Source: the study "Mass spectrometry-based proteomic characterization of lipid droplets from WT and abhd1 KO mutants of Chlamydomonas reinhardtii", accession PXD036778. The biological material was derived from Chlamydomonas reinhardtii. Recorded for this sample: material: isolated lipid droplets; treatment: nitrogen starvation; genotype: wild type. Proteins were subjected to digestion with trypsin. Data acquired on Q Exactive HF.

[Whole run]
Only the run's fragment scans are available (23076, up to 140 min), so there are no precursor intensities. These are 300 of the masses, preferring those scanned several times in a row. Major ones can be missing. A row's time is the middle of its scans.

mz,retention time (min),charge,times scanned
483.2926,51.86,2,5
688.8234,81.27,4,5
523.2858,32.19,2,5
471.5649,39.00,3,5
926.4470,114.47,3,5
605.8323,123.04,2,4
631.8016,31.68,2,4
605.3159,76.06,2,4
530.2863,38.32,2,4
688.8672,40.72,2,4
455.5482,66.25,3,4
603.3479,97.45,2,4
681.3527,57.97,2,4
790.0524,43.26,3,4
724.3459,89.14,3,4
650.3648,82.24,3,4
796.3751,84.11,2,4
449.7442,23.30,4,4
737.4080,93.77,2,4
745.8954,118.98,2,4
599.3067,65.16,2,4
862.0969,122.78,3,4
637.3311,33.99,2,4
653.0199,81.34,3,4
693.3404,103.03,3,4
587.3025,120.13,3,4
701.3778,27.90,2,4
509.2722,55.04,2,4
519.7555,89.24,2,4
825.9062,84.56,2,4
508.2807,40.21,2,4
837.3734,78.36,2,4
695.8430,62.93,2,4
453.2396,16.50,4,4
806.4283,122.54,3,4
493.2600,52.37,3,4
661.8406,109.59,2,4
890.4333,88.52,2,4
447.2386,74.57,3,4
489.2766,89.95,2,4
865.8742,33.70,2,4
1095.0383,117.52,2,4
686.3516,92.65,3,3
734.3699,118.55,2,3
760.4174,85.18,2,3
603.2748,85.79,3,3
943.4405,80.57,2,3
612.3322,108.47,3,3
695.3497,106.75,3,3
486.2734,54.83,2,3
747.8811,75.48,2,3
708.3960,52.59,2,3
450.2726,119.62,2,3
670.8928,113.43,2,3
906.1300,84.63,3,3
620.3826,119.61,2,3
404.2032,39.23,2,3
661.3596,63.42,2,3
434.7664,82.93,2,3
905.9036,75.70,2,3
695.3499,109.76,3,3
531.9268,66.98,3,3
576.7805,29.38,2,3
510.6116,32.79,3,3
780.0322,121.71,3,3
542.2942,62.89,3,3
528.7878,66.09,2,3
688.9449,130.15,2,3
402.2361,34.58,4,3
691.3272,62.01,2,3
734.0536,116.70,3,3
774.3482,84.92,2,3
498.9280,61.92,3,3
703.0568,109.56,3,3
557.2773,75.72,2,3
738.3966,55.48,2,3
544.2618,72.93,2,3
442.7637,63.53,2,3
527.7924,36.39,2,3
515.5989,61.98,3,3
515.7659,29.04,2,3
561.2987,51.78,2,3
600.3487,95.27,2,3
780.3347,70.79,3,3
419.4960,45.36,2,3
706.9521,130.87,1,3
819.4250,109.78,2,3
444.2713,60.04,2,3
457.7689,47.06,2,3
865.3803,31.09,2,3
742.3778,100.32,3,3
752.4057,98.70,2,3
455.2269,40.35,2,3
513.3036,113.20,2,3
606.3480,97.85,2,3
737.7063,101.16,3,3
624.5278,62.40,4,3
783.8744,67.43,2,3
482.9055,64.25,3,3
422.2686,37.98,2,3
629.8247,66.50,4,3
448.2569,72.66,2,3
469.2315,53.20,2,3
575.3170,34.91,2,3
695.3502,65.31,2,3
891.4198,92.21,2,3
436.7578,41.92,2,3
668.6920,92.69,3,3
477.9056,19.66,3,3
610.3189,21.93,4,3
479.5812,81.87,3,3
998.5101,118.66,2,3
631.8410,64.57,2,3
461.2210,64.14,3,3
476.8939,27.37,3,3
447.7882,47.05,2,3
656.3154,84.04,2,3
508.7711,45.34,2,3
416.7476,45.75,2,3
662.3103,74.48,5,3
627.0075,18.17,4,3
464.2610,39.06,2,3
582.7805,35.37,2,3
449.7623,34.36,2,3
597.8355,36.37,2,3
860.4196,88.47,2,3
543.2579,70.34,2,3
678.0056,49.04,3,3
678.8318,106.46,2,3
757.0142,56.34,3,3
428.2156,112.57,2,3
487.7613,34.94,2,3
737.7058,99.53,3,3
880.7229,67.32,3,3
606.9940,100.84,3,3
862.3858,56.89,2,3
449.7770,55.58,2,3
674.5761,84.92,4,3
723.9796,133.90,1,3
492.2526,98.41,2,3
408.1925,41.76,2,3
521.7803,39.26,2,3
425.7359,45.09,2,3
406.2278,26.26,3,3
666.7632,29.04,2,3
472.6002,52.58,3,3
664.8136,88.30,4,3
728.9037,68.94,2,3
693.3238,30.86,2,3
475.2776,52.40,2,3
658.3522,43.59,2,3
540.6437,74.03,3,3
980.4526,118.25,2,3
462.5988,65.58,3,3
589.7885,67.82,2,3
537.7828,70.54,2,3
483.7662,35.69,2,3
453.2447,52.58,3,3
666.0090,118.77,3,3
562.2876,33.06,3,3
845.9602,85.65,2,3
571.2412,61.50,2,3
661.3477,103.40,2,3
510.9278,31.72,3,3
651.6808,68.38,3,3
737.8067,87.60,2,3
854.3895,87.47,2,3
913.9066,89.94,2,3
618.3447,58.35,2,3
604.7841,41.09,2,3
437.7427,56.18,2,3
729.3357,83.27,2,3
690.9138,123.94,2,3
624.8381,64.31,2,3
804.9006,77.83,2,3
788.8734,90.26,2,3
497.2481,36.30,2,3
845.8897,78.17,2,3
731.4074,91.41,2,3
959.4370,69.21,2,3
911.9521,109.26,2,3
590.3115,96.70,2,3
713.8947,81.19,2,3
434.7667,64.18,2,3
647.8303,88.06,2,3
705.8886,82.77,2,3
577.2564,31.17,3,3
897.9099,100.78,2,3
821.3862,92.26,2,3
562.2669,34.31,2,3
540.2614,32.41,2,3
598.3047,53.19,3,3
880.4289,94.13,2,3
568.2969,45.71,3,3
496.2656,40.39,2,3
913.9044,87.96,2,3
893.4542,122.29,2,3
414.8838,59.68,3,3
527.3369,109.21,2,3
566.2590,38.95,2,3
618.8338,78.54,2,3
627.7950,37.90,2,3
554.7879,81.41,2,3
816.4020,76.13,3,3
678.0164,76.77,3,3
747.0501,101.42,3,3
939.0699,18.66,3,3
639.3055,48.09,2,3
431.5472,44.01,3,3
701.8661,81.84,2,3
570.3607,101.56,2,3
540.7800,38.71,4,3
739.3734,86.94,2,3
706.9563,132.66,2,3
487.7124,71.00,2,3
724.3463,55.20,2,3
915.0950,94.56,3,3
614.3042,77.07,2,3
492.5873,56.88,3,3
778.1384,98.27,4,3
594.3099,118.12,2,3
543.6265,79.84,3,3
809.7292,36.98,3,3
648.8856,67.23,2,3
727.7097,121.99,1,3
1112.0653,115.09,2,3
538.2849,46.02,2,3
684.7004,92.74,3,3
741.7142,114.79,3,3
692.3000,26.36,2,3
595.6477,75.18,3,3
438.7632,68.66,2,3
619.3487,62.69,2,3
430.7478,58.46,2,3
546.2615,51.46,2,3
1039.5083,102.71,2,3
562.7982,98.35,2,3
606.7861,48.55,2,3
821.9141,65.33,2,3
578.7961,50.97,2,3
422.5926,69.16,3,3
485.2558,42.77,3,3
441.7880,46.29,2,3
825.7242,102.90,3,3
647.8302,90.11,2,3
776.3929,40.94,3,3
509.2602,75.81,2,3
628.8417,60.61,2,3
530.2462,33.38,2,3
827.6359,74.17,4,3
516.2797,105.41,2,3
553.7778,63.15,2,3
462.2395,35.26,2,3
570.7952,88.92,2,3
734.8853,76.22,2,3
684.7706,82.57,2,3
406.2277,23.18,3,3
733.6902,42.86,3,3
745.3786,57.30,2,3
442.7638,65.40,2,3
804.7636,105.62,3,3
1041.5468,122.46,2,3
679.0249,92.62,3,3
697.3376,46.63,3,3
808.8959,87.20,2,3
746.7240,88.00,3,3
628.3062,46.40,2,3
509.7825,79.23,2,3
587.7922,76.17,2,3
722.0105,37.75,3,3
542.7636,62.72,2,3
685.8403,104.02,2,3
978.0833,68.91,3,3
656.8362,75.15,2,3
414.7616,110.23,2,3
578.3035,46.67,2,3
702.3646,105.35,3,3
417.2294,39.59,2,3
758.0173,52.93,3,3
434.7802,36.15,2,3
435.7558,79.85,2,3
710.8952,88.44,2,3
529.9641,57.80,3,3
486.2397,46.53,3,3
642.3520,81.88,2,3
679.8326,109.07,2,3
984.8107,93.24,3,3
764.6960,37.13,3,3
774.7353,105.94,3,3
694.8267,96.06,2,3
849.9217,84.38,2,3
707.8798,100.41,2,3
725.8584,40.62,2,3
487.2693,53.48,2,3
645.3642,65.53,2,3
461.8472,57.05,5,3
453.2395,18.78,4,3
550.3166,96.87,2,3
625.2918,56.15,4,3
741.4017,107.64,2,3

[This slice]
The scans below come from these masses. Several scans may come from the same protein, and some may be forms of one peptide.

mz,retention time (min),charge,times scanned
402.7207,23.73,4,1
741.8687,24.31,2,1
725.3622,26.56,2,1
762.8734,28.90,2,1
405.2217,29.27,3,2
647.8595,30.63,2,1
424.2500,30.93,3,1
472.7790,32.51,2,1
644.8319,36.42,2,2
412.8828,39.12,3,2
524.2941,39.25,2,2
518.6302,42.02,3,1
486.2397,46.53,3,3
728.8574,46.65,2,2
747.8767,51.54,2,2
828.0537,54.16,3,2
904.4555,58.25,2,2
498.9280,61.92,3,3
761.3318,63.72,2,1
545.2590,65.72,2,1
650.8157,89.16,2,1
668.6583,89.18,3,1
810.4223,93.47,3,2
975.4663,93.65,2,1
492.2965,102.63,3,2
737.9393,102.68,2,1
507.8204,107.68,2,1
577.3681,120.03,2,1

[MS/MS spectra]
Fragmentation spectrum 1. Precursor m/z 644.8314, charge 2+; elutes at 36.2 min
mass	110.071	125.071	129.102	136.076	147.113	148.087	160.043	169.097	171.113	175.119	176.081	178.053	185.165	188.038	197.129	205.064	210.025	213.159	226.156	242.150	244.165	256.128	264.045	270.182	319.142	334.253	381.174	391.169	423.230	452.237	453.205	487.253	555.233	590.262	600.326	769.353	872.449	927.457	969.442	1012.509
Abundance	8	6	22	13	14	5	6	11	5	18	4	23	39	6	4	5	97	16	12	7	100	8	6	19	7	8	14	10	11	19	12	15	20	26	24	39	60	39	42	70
Explained peaks:
129.102,y1-H2O+
147.113,y1+
185.165,a2+
213.159,b2+
226.156,y2-H2O+
244.165,y2+
270.182,b3+
487.253,y4+
600.326,y5+
872.449,y8+
1012.509,y10-CH4SO+
Interpretation: VLGM[Oxidation]GTNIQDPK (99%)

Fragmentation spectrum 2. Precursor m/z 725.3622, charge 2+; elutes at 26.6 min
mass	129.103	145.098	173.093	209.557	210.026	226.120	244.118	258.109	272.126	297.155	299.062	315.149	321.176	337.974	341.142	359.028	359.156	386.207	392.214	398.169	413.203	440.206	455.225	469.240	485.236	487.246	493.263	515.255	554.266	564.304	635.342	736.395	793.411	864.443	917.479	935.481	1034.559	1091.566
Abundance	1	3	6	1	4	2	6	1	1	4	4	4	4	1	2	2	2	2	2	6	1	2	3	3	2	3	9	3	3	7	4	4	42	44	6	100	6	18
Explained peaks:
129.103,y1-H2O+
145.098,a2+
173.093,b2+
226.120,b3-H2O+
258.109,internal-AAD
272.126,internal-DGV
321.176,y3+
341.142,b4-H2O+
359.156,b4+
392.214,y4+
398.169,b5-H2O+
493.263,y5+
515.255,b6+
564.304,y6+
635.342,y7+
736.395,y8+
793.411,y9+
864.443,y10+
917.479,y11-H2O+
935.481,y11+
1034.559,y12+
1091.566,y13+
Interpretation: TAADGVAAGTAATASSK (99%)

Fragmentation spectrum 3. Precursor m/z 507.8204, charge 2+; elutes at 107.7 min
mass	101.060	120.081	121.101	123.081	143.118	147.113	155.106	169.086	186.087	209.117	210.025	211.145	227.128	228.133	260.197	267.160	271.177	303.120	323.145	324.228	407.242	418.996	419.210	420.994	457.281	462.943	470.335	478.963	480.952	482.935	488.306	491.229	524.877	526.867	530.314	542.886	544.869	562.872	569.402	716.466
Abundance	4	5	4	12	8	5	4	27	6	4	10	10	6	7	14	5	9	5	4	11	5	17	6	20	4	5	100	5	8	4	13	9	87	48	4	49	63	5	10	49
Explained peaks:
120.081,imm. F
147.113,y1+
186.087,b3+
228.133,internal-GGI
260.197,y2+
324.228,internal-PII
457.281,internal-IFVP
470.335,y4+
569.402,y5+
716.466,y6+
Interpretation: AGGIFVPIIK (99%)

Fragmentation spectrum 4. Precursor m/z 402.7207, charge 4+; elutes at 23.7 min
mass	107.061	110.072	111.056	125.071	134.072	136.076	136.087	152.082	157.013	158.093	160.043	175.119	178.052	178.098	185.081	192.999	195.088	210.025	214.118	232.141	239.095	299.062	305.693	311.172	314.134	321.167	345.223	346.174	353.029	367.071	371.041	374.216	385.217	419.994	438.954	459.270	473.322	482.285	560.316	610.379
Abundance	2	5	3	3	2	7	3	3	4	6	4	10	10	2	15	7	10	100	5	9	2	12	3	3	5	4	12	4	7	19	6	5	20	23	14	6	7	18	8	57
Explained peaks:
110.072,imm. H
158.093,y1-NH3+
175.119,y1+
214.118,b2+
232.141,y2+
345.223,y3+
459.270,y4+
560.316,y5+
Interpretation: VNAAIKHDQATNLGR (90%)

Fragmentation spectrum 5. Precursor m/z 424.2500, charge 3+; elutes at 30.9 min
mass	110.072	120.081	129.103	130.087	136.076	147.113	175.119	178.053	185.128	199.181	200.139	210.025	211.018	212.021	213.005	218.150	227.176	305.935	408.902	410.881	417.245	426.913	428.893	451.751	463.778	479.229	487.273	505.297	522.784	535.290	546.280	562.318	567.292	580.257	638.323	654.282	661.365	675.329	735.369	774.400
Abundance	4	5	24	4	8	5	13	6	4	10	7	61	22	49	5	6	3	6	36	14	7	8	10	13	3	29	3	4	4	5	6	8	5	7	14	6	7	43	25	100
Explained peaks:
129.103,y1-H2O+
130.087,y1-NH3+
147.113,y1+
199.181,a2+
200.139,y2-H2O+
218.150,y2+
227.176,b2+
417.245,y4+
451.751,y8++
487.273,y9++
522.784,y10++
546.280,y5+
675.329,y6+
774.400,y7+
Interpretation: LLAAKVEEAQAK (99%)

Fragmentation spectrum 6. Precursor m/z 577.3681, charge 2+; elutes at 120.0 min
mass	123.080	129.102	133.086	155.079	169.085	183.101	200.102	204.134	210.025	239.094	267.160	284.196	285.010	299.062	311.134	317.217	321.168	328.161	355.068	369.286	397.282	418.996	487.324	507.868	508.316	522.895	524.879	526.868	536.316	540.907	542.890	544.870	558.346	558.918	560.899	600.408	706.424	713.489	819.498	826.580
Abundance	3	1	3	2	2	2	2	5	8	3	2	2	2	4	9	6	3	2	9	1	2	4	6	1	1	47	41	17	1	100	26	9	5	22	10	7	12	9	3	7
Explained peaks:
129.102,y1-H2O+
200.102,b2+
204.134,y2+
311.134,b3-NH3+
317.217,y3+
328.161,b3+
487.324,y5+
536.316,b5-H2O+
600.408,y6+
706.424,b7-H2O+
713.489,y7+
826.580,y8+
Interpretation: QAQLLLGIIGK (99%)

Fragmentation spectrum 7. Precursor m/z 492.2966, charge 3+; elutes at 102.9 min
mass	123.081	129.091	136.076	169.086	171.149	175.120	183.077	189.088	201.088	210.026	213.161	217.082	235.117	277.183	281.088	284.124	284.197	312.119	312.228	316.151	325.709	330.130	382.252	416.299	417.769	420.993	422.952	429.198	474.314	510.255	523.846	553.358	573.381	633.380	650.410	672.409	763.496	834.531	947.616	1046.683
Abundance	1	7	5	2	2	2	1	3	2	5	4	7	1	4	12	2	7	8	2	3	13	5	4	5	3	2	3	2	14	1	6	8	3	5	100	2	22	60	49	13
Explained peaks:
175.120,y1+
183.077,b2-H2O+
189.088,internal-SE-CO
201.088,b2+
213.161,internal-VL
217.082,internal-SE
277.183,y4++
284.197,internal-VLA
312.119,b3-H2O+
312.228,internal-VVL
316.151,internal-SEV
325.709,y5++
330.130,b3+
382.252,y6++
416.299,y3+
417.769,y7++
429.198,b4+
474.314,y8++
510.255,b5-H2O+
523.846,y9++
553.358,y4+
573.381,y10++
633.380,y5-NH3+
650.410,y5+
672.409,y12-H2O++
763.496,y6+
834.531,y7+
947.616,y8+
1046.683,y9+
Interpretation: [Acetyl]-ASEVVLALPHKLR (99%)

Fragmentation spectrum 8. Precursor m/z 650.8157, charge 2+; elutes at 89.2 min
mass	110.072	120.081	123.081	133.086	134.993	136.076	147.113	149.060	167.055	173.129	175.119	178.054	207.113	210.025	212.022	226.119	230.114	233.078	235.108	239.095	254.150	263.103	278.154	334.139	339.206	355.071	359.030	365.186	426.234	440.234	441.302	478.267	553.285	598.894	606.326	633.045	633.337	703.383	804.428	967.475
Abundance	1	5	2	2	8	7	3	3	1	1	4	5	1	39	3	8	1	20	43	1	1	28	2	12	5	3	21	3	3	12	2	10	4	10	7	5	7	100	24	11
Explained peaks:
120.081,imm. F
136.076,imm. Y
147.113,y1+
226.119,internal-PQ
235.108,a2+
263.103,b2+
278.154,y2+
334.139,b3+
365.186,y3+
426.234,internal-PQIS
478.267,y4+
606.326,y5+
703.383,y6+
804.428,y7+
Interpretation: DFAYTPQISMK (99%)

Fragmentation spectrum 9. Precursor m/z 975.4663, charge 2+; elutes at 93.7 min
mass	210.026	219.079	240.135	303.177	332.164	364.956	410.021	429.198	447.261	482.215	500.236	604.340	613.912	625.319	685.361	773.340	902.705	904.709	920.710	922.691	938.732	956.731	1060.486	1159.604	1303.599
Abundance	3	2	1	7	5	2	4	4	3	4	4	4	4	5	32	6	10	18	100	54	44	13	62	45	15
Explained peaks:
219.079,b2+
303.177,y2+
332.164,b3+
685.361,y6+
1159.604,y10+
Interpretation: M[Oxidation]AIQDDTPTYLPGLDQR (90%)

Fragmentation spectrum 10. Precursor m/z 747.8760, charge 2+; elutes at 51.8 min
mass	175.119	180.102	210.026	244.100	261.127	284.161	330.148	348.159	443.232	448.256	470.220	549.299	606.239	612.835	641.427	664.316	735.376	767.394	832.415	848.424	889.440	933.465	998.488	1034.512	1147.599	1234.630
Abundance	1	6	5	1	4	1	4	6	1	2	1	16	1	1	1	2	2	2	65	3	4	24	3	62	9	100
Explained peaks:
175.119,y1+
261.127,b2+
284.161,b3-CH4SO+
330.148,b3-H2O+
348.159,b3+
443.232,b4-H2O+
549.299,y5+
832.415,y8+
933.465,y9+
1034.512,y10+
1147.599,y11+
1234.630,y12+
Interpretation: IM[Oxidation]SLTTPADVSSTR (99%)

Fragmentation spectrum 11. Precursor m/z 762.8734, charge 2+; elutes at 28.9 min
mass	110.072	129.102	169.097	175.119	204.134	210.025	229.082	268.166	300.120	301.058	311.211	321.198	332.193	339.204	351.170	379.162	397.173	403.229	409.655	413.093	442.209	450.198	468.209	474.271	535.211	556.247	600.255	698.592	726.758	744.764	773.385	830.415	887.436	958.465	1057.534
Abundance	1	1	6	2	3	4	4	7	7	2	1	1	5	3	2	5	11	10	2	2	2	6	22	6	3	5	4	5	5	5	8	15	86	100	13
Explained peaks:
129.102,y1-H2O+
169.097,internal-AP
204.134,y2+
229.082,b2+
268.166,internal-PAV
300.120,b3+
332.193,y4+
339.204,internal-APAV
379.162,b4-H2O+
397.173,b4+
403.229,y5+
450.198,b5-H2O+
468.209,b5+
474.271,y6+
773.385,y11+
830.415,y12+
887.436,y13+
958.465,y14+
1057.534,y15+
Interpretation: [Acetyl]-ADAPAVAGGGGGGAAAGAGK (75%) or another sequence or form (25%)

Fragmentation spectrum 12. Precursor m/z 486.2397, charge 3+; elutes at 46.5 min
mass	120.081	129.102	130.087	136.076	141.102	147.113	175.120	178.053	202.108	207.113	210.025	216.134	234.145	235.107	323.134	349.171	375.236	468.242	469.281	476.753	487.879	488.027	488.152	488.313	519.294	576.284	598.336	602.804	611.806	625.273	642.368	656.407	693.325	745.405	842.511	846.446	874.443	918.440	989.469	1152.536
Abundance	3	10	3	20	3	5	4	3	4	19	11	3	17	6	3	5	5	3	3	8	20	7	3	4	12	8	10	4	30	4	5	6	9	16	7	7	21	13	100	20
Explained peaks:
120.081,imm. F
129.102,y1-H2O+
130.087,y1-NH3+
136.076,imm. Y
147.113,y1+
207.113,a2+
216.134,y2-H2O+
234.145,y2+
235.107,b2+
349.171,y3+
576.284,y9++
602.804,y10-H2O++
611.806,y10++
625.273,y5+
693.325,y11++
Interpretation: AYALRQEFEDSK (99%)

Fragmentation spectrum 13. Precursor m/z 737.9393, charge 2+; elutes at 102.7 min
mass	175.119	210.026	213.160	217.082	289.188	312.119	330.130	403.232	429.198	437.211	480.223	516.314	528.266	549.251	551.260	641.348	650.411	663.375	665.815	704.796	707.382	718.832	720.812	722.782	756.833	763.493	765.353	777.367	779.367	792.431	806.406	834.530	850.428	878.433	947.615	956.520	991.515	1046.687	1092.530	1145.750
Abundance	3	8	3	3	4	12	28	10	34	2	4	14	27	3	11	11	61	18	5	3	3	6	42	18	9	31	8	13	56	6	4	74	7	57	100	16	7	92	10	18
The same neutral mass as scan 7, in a different charge state and at about the same time. Recurring here: that scan's b3+, b4+, y1+, y5+, y6+, y7+, y8+ and y9+.
Explained peaks:
175.119,y1+
213.160,internal-VL
217.082,internal-SE
312.119,b3-H2O+
330.130,b3+
429.198,b4+
528.266,b5+
641.348,b6+
650.411,y5+
763.493,y6+
834.530,y7+
947.615,y8+
1046.687,y9+
1145.750,y10+
Interpretation: [Acetyl]-ASEVVLALPHKLR (99%)

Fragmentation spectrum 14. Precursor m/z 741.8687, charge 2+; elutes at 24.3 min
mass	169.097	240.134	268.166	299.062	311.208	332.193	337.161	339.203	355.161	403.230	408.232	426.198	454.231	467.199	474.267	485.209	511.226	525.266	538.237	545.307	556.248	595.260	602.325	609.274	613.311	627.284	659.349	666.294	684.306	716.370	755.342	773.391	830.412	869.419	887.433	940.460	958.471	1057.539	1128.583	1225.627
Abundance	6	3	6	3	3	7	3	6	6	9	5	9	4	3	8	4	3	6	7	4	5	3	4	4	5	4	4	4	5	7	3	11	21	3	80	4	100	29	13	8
Explained peaks:
169.097,internal-AP
240.134,internal-APA
268.166,internal-PAV
332.193,y4+
339.203,internal-APAV
355.161,b4+
403.230,y5+
426.198,b5+
474.267,y6+
525.266,b6+
545.307,y7+
602.325,y8+
659.349,y9+
716.370,y10+
773.391,y11+
830.412,y12+
887.433,y13+
958.471,y14+
1057.539,y15+
1128.583,y16+
1225.627,y17+
Interpretation: ADAPAVAGGGGGGAAAGAGK (99%)

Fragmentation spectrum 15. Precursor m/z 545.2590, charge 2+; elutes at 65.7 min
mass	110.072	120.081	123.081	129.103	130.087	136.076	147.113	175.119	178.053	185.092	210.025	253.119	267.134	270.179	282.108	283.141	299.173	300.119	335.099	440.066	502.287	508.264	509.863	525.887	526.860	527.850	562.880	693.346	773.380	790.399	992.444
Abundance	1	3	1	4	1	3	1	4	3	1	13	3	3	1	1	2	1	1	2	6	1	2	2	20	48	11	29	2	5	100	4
Explained peaks:
120.081,imm. F
175.119,y1+
185.092,b2+
282.108,b3-H2O+
283.141,internal-PGQ
300.119,b3+
508.264,y3+
693.346,y5+
790.399,y6+
Interpretation: PSDPGQFWR (99%)

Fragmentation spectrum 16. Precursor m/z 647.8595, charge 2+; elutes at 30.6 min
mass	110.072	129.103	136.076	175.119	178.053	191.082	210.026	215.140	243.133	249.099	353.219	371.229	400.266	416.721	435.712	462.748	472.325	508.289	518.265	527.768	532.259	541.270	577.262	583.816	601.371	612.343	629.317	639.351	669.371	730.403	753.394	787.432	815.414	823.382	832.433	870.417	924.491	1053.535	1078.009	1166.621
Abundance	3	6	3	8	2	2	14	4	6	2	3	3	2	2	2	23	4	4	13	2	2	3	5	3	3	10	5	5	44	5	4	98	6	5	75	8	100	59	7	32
Explained peaks:
110.072,imm. H
175.119,y1+
215.140,internal-LE-CO
243.133,internal-LE
353.219,b3-H2O+
371.229,b3+
462.748,y8++
472.325,y4+
508.289,b4+
518.265,y9-H2O++
583.816,y10++
601.371,y5+
639.351,precursor-NH3++
730.403,y6+
787.432,y7+
924.491,y8+
1053.535,y9+
1166.621,y10+
Interpretation: KLEHGEELLAR (99%)

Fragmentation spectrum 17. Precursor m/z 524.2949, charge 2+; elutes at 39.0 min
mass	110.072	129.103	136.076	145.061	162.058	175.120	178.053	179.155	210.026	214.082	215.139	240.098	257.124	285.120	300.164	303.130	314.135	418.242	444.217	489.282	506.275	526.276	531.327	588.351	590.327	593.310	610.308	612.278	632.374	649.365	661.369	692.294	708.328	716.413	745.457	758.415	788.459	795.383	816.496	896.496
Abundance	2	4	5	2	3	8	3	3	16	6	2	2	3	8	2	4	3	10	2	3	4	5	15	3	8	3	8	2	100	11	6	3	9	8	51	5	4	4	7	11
Explained peaks:
145.061,b2+
175.120,y1+
214.082,b3-H2O+
215.139,internal-IT
285.120,b4-H2O+
300.164,y3-NH3+
303.130,b4+
418.242,y4+
531.327,y5+
632.374,y6+
745.457,y7+
816.496,y8+
Interpretation: SGSAITITAAR (99%)

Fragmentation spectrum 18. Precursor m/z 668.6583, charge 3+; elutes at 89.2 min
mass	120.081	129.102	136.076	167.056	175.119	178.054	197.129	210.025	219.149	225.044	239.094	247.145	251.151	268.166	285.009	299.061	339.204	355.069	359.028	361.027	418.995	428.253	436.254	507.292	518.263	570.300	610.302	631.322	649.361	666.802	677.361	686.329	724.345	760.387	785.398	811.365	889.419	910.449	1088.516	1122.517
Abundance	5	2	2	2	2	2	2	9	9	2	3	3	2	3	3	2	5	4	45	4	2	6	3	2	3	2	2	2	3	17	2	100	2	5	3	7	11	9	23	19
Explained peaks:
136.076,imm. Y
175.119,y1+
251.151,b2+
570.300,b5+
610.302,y10++
724.345,y5+
785.398,b7+
811.365,y6+
910.449,y7+
1122.517,y9+
Interpretation: LHYGVSQPPDVSAEYWR (90%)

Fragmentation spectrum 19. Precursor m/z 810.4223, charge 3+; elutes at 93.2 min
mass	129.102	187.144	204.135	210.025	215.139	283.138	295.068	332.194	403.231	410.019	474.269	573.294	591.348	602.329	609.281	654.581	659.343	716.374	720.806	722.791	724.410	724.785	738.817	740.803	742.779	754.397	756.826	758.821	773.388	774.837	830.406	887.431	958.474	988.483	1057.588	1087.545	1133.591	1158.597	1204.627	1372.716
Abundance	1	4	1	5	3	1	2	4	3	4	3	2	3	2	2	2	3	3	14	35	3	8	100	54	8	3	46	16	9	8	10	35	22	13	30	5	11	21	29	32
Compared with scan 14, the neutral mass is about 946.52 Da heavier. Shared peaks include scan 14's y6+, y8+, y9+, y10+, y11+, y12+, y13+ and y14+. Moved by the same mass: scan 14's b5+ to 1372.716 (b14+ here).
Explained peaks:
129.102,y1-H2O+
187.144,a2+
204.135,y2+
215.139,b2+
332.194,y4+
403.231,y5+
474.269,y6+
573.294,b6-H2O+
602.329,y8+
659.343,y9+
716.374,y10+
773.388,y11+
830.406,y12+
887.431,y13+
958.474,y14+
1133.591,b11+
1204.627,b12+
1372.716,b14+
Interpretation: TLASFASLRADAPAVAGGGGGGAAAGAGK (99%)

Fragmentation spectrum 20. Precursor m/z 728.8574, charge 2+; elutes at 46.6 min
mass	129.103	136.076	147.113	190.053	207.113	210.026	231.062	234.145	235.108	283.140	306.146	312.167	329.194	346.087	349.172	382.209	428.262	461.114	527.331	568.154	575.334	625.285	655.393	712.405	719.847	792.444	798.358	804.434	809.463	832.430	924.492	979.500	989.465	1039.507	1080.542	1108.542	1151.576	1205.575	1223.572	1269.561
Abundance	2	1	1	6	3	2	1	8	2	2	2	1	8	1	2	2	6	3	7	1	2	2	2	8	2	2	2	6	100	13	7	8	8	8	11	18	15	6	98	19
The same neutral mass as scan 12, in a different charge state and at about the same time. The peaks in common include that scan's b2+, y1+, y2+, y3+ and y5+.
Explained peaks:
129.103,y1-H2O+
136.076,imm. Y
147.113,y1+
207.113,a2+
234.145,y2+
235.108,b2+
306.146,b3+
349.172,y3+
575.334,b5+
625.285,y5+
719.847,precursor-H2O++
804.434,a7+
832.430,b7+
979.500,b8+
1080.542,a9+
1108.542,b9+
1151.576,y9+
1223.572,b10+
Interpretation: AYALRQEFEDSK (99%)

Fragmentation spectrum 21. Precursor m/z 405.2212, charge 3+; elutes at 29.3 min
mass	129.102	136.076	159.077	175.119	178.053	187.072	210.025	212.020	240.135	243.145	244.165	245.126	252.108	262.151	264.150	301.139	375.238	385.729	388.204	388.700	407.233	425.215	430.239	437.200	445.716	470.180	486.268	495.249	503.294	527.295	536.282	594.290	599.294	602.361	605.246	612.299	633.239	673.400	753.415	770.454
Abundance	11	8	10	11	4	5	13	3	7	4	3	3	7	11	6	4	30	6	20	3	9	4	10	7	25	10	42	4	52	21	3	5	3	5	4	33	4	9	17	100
Explained peaks:
159.077,a2+
175.119,y1+
187.072,b2+
243.145,y4-H2O++
245.126,y2-NH3+
262.151,y2+
375.238,y3+
385.729,y7++
486.268,y4-NH3+
503.294,y4+
594.290,b6-H2O+
602.361,y5+
612.299,b6+
673.400,y6+
770.454,y7+
Interpretation: DAEKPAVQLSR (99%)

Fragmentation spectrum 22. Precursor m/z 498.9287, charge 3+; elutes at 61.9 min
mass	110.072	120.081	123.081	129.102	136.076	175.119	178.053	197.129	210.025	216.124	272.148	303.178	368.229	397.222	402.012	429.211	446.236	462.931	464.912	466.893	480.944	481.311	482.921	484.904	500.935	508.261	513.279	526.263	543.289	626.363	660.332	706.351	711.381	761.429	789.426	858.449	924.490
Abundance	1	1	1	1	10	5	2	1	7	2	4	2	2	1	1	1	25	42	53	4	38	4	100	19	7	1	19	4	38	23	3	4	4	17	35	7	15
Explained peaks:
136.076,imm. Y
175.119,y1+
272.148,y5++
429.211,y4-NH3+
446.236,y4+
513.279,b4+
526.263,y5-NH3+
543.289,y5+
626.363,b5+
706.351,y6+
761.429,a6+
789.426,b6+
Interpretation: QRLDLYYPPSSR (99%)

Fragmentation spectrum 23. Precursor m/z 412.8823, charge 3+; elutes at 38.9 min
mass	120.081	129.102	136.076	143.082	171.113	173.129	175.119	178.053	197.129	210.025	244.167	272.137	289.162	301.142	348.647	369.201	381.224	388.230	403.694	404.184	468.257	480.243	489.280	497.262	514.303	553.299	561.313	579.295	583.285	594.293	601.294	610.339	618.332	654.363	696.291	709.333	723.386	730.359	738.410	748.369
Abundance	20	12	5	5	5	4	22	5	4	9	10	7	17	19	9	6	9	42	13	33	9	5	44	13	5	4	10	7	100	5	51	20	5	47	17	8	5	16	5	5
Explained peaks:
120.081,imm. F
175.119,y1+
272.137,y2-NH3+
289.162,y2+
381.224,b3-H2O+
388.230,y3+
468.257,b4-H2O+
489.280,y4+
583.285,b5-H2O+
601.294,b5+
618.332,y5-H2O+
730.359,b6-H2O+
748.369,b6+
Interpretation: ELRSDFTVNR (99%)

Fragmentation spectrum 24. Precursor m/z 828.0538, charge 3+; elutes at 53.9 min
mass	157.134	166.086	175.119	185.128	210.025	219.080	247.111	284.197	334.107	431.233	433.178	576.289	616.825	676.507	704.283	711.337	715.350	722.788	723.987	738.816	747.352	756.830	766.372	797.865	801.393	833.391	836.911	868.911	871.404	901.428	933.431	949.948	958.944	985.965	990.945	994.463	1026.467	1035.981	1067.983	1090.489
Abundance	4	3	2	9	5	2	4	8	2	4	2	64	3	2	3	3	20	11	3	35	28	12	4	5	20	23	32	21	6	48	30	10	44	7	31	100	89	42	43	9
Explained peaks:
157.134,a2+
175.119,y1+
185.128,b2+
219.080,internal-M[Oxidation]A
247.111,internal-VM[Oxidation]
284.197,b3+
334.107,internal-M[Oxidation]AD
431.233,b4+
433.178,internal-VM[Oxidation]AD
576.289,y4+
715.350,y12-CH4SO++
747.352,y12++
801.393,y14-CH4SO++
833.391,y14++
836.911,y15-CH4SO++
868.911,y15++
871.404,y7-CH4SO+
901.428,y16-CH4SO++
933.431,y16++
958.944,y17-CH4SO++
990.945,y17++
994.463,y18-CH4SO++
1026.467,y18++
Interpretation: ALVM[Oxidation]ADEAATPYAARPM[Oxidation]DHYTR (99%)

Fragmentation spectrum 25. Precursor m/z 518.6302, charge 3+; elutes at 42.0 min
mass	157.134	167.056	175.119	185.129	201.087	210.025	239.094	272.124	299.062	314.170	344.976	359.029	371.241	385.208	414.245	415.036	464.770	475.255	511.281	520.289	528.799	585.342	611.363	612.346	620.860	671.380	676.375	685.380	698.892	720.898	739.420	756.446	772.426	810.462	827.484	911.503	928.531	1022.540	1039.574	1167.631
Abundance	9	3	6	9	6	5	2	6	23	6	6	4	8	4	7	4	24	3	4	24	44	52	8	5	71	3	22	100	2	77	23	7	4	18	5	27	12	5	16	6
Explained peaks:
157.134,a2+
175.119,y1+
185.129,b2+
201.087,internal-AE
272.124,internal-AEA
314.170,b3+
371.241,y3+
385.208,b4+
414.245,y8++
464.770,y9++
520.289,y10-NH3++
528.799,y10++
585.342,y11++
611.363,y5-NH3+
612.346,y12-NH3++
620.860,y12++
676.375,y13-H2O++
685.380,y13++
720.898,y14++
739.420,y7-NH3+
756.446,y7+
810.462,y8-NH3+
827.484,y8+
911.503,y9-NH3+
928.531,y9+
Interpretation: LAEALQTAGATRPVR (99%)

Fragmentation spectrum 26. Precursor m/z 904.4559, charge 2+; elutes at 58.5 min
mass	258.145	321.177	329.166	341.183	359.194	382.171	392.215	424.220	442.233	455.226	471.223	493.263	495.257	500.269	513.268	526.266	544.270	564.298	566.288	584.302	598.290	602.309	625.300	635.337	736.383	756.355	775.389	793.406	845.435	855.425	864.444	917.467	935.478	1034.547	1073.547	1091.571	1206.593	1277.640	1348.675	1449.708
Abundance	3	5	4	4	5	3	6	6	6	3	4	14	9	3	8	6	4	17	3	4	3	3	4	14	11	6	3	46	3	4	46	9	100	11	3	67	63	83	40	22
Compared with scan 2, the neutral mass is about 358.19 Da heavier. Recurring here: that scan's y6+, y7+, y8+, y9+, y10+, y11+, y12+ and y13+.
Explained peaks:
258.145,b3+
321.177,y3+
341.183,b4-H2O+
359.194,b4+
392.215,y4+
442.233,b5-H2O+
493.263,y5+
513.268,b6-H2O+
564.298,y6+
584.302,b7-H2O+
602.309,b7+
635.337,y7+
736.383,y8+
756.355,b9-H2O+
775.389,y9-H2O+
793.406,y9+
855.425,b10-H2O+
864.444,y10+
917.467,y11-H2O+
935.478,y11+
1034.547,y12+
1073.547,y13-H2O+
1091.571,y13+
1206.593,y14+
1277.640,y15+
1348.675,y16+
1449.708,y17+
Interpretation: SGITTAADGVAAGTAATASSK (99%)

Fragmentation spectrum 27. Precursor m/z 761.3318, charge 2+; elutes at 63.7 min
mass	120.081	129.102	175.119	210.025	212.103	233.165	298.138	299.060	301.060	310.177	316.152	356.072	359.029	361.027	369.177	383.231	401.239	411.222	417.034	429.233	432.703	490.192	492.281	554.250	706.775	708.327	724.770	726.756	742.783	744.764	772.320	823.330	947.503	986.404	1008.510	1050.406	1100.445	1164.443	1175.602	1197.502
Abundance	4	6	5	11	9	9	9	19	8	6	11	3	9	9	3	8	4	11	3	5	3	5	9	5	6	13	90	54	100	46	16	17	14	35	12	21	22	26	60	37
Explained peaks:
120.081,imm. F
129.102,y1-H2O+
233.165,a2+
310.177,y2+
554.250,y4+
772.320,y6+
1050.406,y8+
1164.443,y9+
1197.502,y10-CH4SO+
Interpretation: FIPNYDAM[Oxidation]DEYK (90%)

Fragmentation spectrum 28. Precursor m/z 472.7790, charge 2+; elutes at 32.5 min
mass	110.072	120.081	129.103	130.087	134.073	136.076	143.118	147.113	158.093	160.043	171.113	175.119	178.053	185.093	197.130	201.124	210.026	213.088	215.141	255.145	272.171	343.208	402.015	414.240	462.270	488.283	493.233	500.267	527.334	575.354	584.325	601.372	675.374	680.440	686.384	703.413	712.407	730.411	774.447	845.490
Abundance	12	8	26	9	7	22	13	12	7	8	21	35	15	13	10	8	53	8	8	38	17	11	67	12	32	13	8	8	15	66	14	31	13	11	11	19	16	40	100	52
Explained peaks:
143.118,a2+
158.093,y1-NH3+
171.113,b2+
175.119,y1+
197.130,internal-LT-H2O
201.124,internal-TV
215.141,internal-LT
343.208,y3-H2O+
414.240,y8-H2O++
462.270,y4+
575.354,y5+
686.384,y6-NH3+
703.413,y6+
774.447,y7+
845.490,y8+
Interpretation: VAAQLTVSR (99%)

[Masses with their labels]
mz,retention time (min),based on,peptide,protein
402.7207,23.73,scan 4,VNAAIKHDQATNLGR,Plasma membrane ATPase (A8IFK0)
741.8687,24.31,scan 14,ADAPAVAGGGGGGAAAGAGK,3-beta hydroxysteroid dehydrogenase/isomerase domain-containing protein (A8J664)
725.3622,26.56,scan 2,TAADGVAAGTAATASSK,3-beta hydroxysteroid dehydrogenase/isomerase domain-containing protein (A8J664)
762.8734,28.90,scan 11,[Acetyl]-ADAPAVAGGGGGGAAAGAGK (uncertain),"3-beta hydroxysteroid dehydrogenase/isomerase domain-containing protein (A8J664), if the peptide is right"
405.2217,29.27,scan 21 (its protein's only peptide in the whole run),DAEKPAVQLSR,HIG1 domain-containing protein (A0A2K3E357) (rests on one peptide)
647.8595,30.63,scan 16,KLEHGEELLAR,NADH dehydrogenase [ubiquinone] 1 beta subcomplex subunit 9 (Q6UKY8)
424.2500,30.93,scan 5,LLAAKVEEAQAK,Plasma membrane ATPase (A8IFK0)
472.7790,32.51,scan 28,VAAQLTVSR,Partial AB-hydrolase lipase domain-containing protein (A0A2K3D712)
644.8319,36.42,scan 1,VLGM[Oxidation]GTNIQDPK,Plasma membrane ATPase (A8IFK0)
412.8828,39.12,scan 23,ELRSDFTVNR,3-beta hydroxysteroid dehydrogenase/isomerase domain-containing protein (A8J664)
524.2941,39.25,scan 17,SGSAITITAAR,FAS1 domain-containing protein (A0A2K3CS22)
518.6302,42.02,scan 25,LAEALQTAGATRPVR,protein-S-isoprenylcysteine alpha-carbonyl methylesterase (A0A2K3E3N0)
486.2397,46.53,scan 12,AYALRQEFEDSK,NADH dehydrogenase [ubiquinone] 1 beta subcomplex subunit 9 (Q6UKY8)
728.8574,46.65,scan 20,AYALRQEFEDSK,NADH dehydrogenase [ubiquinone] 1 beta subcomplex subunit 9 (Q6UKY8)
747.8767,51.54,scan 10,IM[Oxidation]SLTTPADVSSTR,protein-S-isoprenylcysteine alpha-carbonyl methylesterase (A0A2K3E3N0)
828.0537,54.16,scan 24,ALVM[Oxidation]ADEAATPYAARPM[Oxidation]DHYTR,3-beta hydroxysteroid dehydrogenase/isomerase domain-containing protein (A8J664)
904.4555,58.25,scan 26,SGITTAADGVAAGTAATASSK,3-beta hydroxysteroid dehydrogenase/isomerase domain-containing protein (A8J664)
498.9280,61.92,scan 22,QRLDLYYPPSSR,protein-S-isoprenylcysteine alpha-carbonyl methylesterase (A0A2K3E3N0)
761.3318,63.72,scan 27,FIPNYDAM[Oxidation]DEYK,NADH dehydrogenase [ubiquinone] 1 beta subcomplex subunit 9 (Q6UKY8)
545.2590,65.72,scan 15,PSDPGQFWR,Mitochondrial NADH:ubiquinone oxidoreductase 23 kDa subunit (Q6QAY4)
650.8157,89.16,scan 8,DFAYTPQISMK,3-beta hydroxysteroid dehydrogenase/isomerase domain-containing protein (A8J664)
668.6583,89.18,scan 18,LHYGVSQPPDVSAEYWR,Partial AB-hydrolase lipase domain-containing protein (A0A2K3D712)
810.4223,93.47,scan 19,TLASFASLRADAPAVAGGGGGGAAAGAGK,3-beta hydroxysteroid dehydrogenase/isomerase domain-containing protein (A8J664)
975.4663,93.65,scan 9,M[Oxidation]AIQDDTPTYLPGLDQR,Plasma membrane ATPase (A8IFK0)
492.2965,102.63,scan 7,[Acetyl]-ASEVVLALPHKLR,NADH dehydrogenase [ubiquinone] 1 beta subcomplex subunit 9 (Q6UKY8)
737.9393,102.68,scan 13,[Acetyl]-ASEVVLALPHKLR,NADH dehydrogenase [ubiquinone] 1 beta subcomplex subunit 9 (Q6UKY8)
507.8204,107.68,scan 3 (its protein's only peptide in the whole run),AGGIFVPIIK,Uncharacterized protein (A0A2K3DMN9) (rests on one peptide)
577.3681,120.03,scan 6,QAQLLLGIIGK,Mitochondrial NADH:ubiquinone oxidoreductase 23 kDa subunit (Q6QAY4)

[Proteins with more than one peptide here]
- Scans 1, 4, 5 and 9: 4 peptides of Plasma membrane ATPase (CHLRE_03g164600v5, A8IFK0). These scans cover residues 330-346, 510-521 and 957-983 of its 1081 residues.
- Scans 2, 8, 14, 19, 23, 24 and 26: 7 peptides of 3-beta hydroxysteroid dehydrogenase/isomerase domain-containing protein (CHLRE_12g518650v5, A8J664). These scans cover residues 6-26, 149-170, 327-336, 354-364 and 370-398 of its 401 residues. Scan 11 may belong here too.
- Scans 6 and 15: 2 peptides of Mitochondrial NADH:ubiquinone oxidoreductase 23 kDa subunit (CHLRE_14g617826v5, Q6QAY4). These scans cover residues 89-99 and 209-217 of its 219 residues.
- Scans 7, 12, 13, 16, 20 and 27: 4 peptides of NADH dehydrogenase [ubiquinone] 1 beta subcomplex subunit 9 (CHLRE_11g467668v5, Q6UKY8). These scans cover residues 2-14, 40-51, 62-72 and 101-112 of its 117 residues.
- Scans 10, 22 and 25: 3 peptides of protein-S-isoprenylcysteine alpha-carbonyl methylesterase (CHLRE_02g119050v5, A0A2K3E3N0). These scans cover residues 131-142, 296-309 and 453-467 of its 550 residues.
- Scans 18 and 28: 2 peptides of Partial AB-hydrolase lipase domain-containing protein (CHLRE_12g541352v5, A0A2K3D712). These scans cover residues 224-232 and 1266-1282 of its 1347 residues.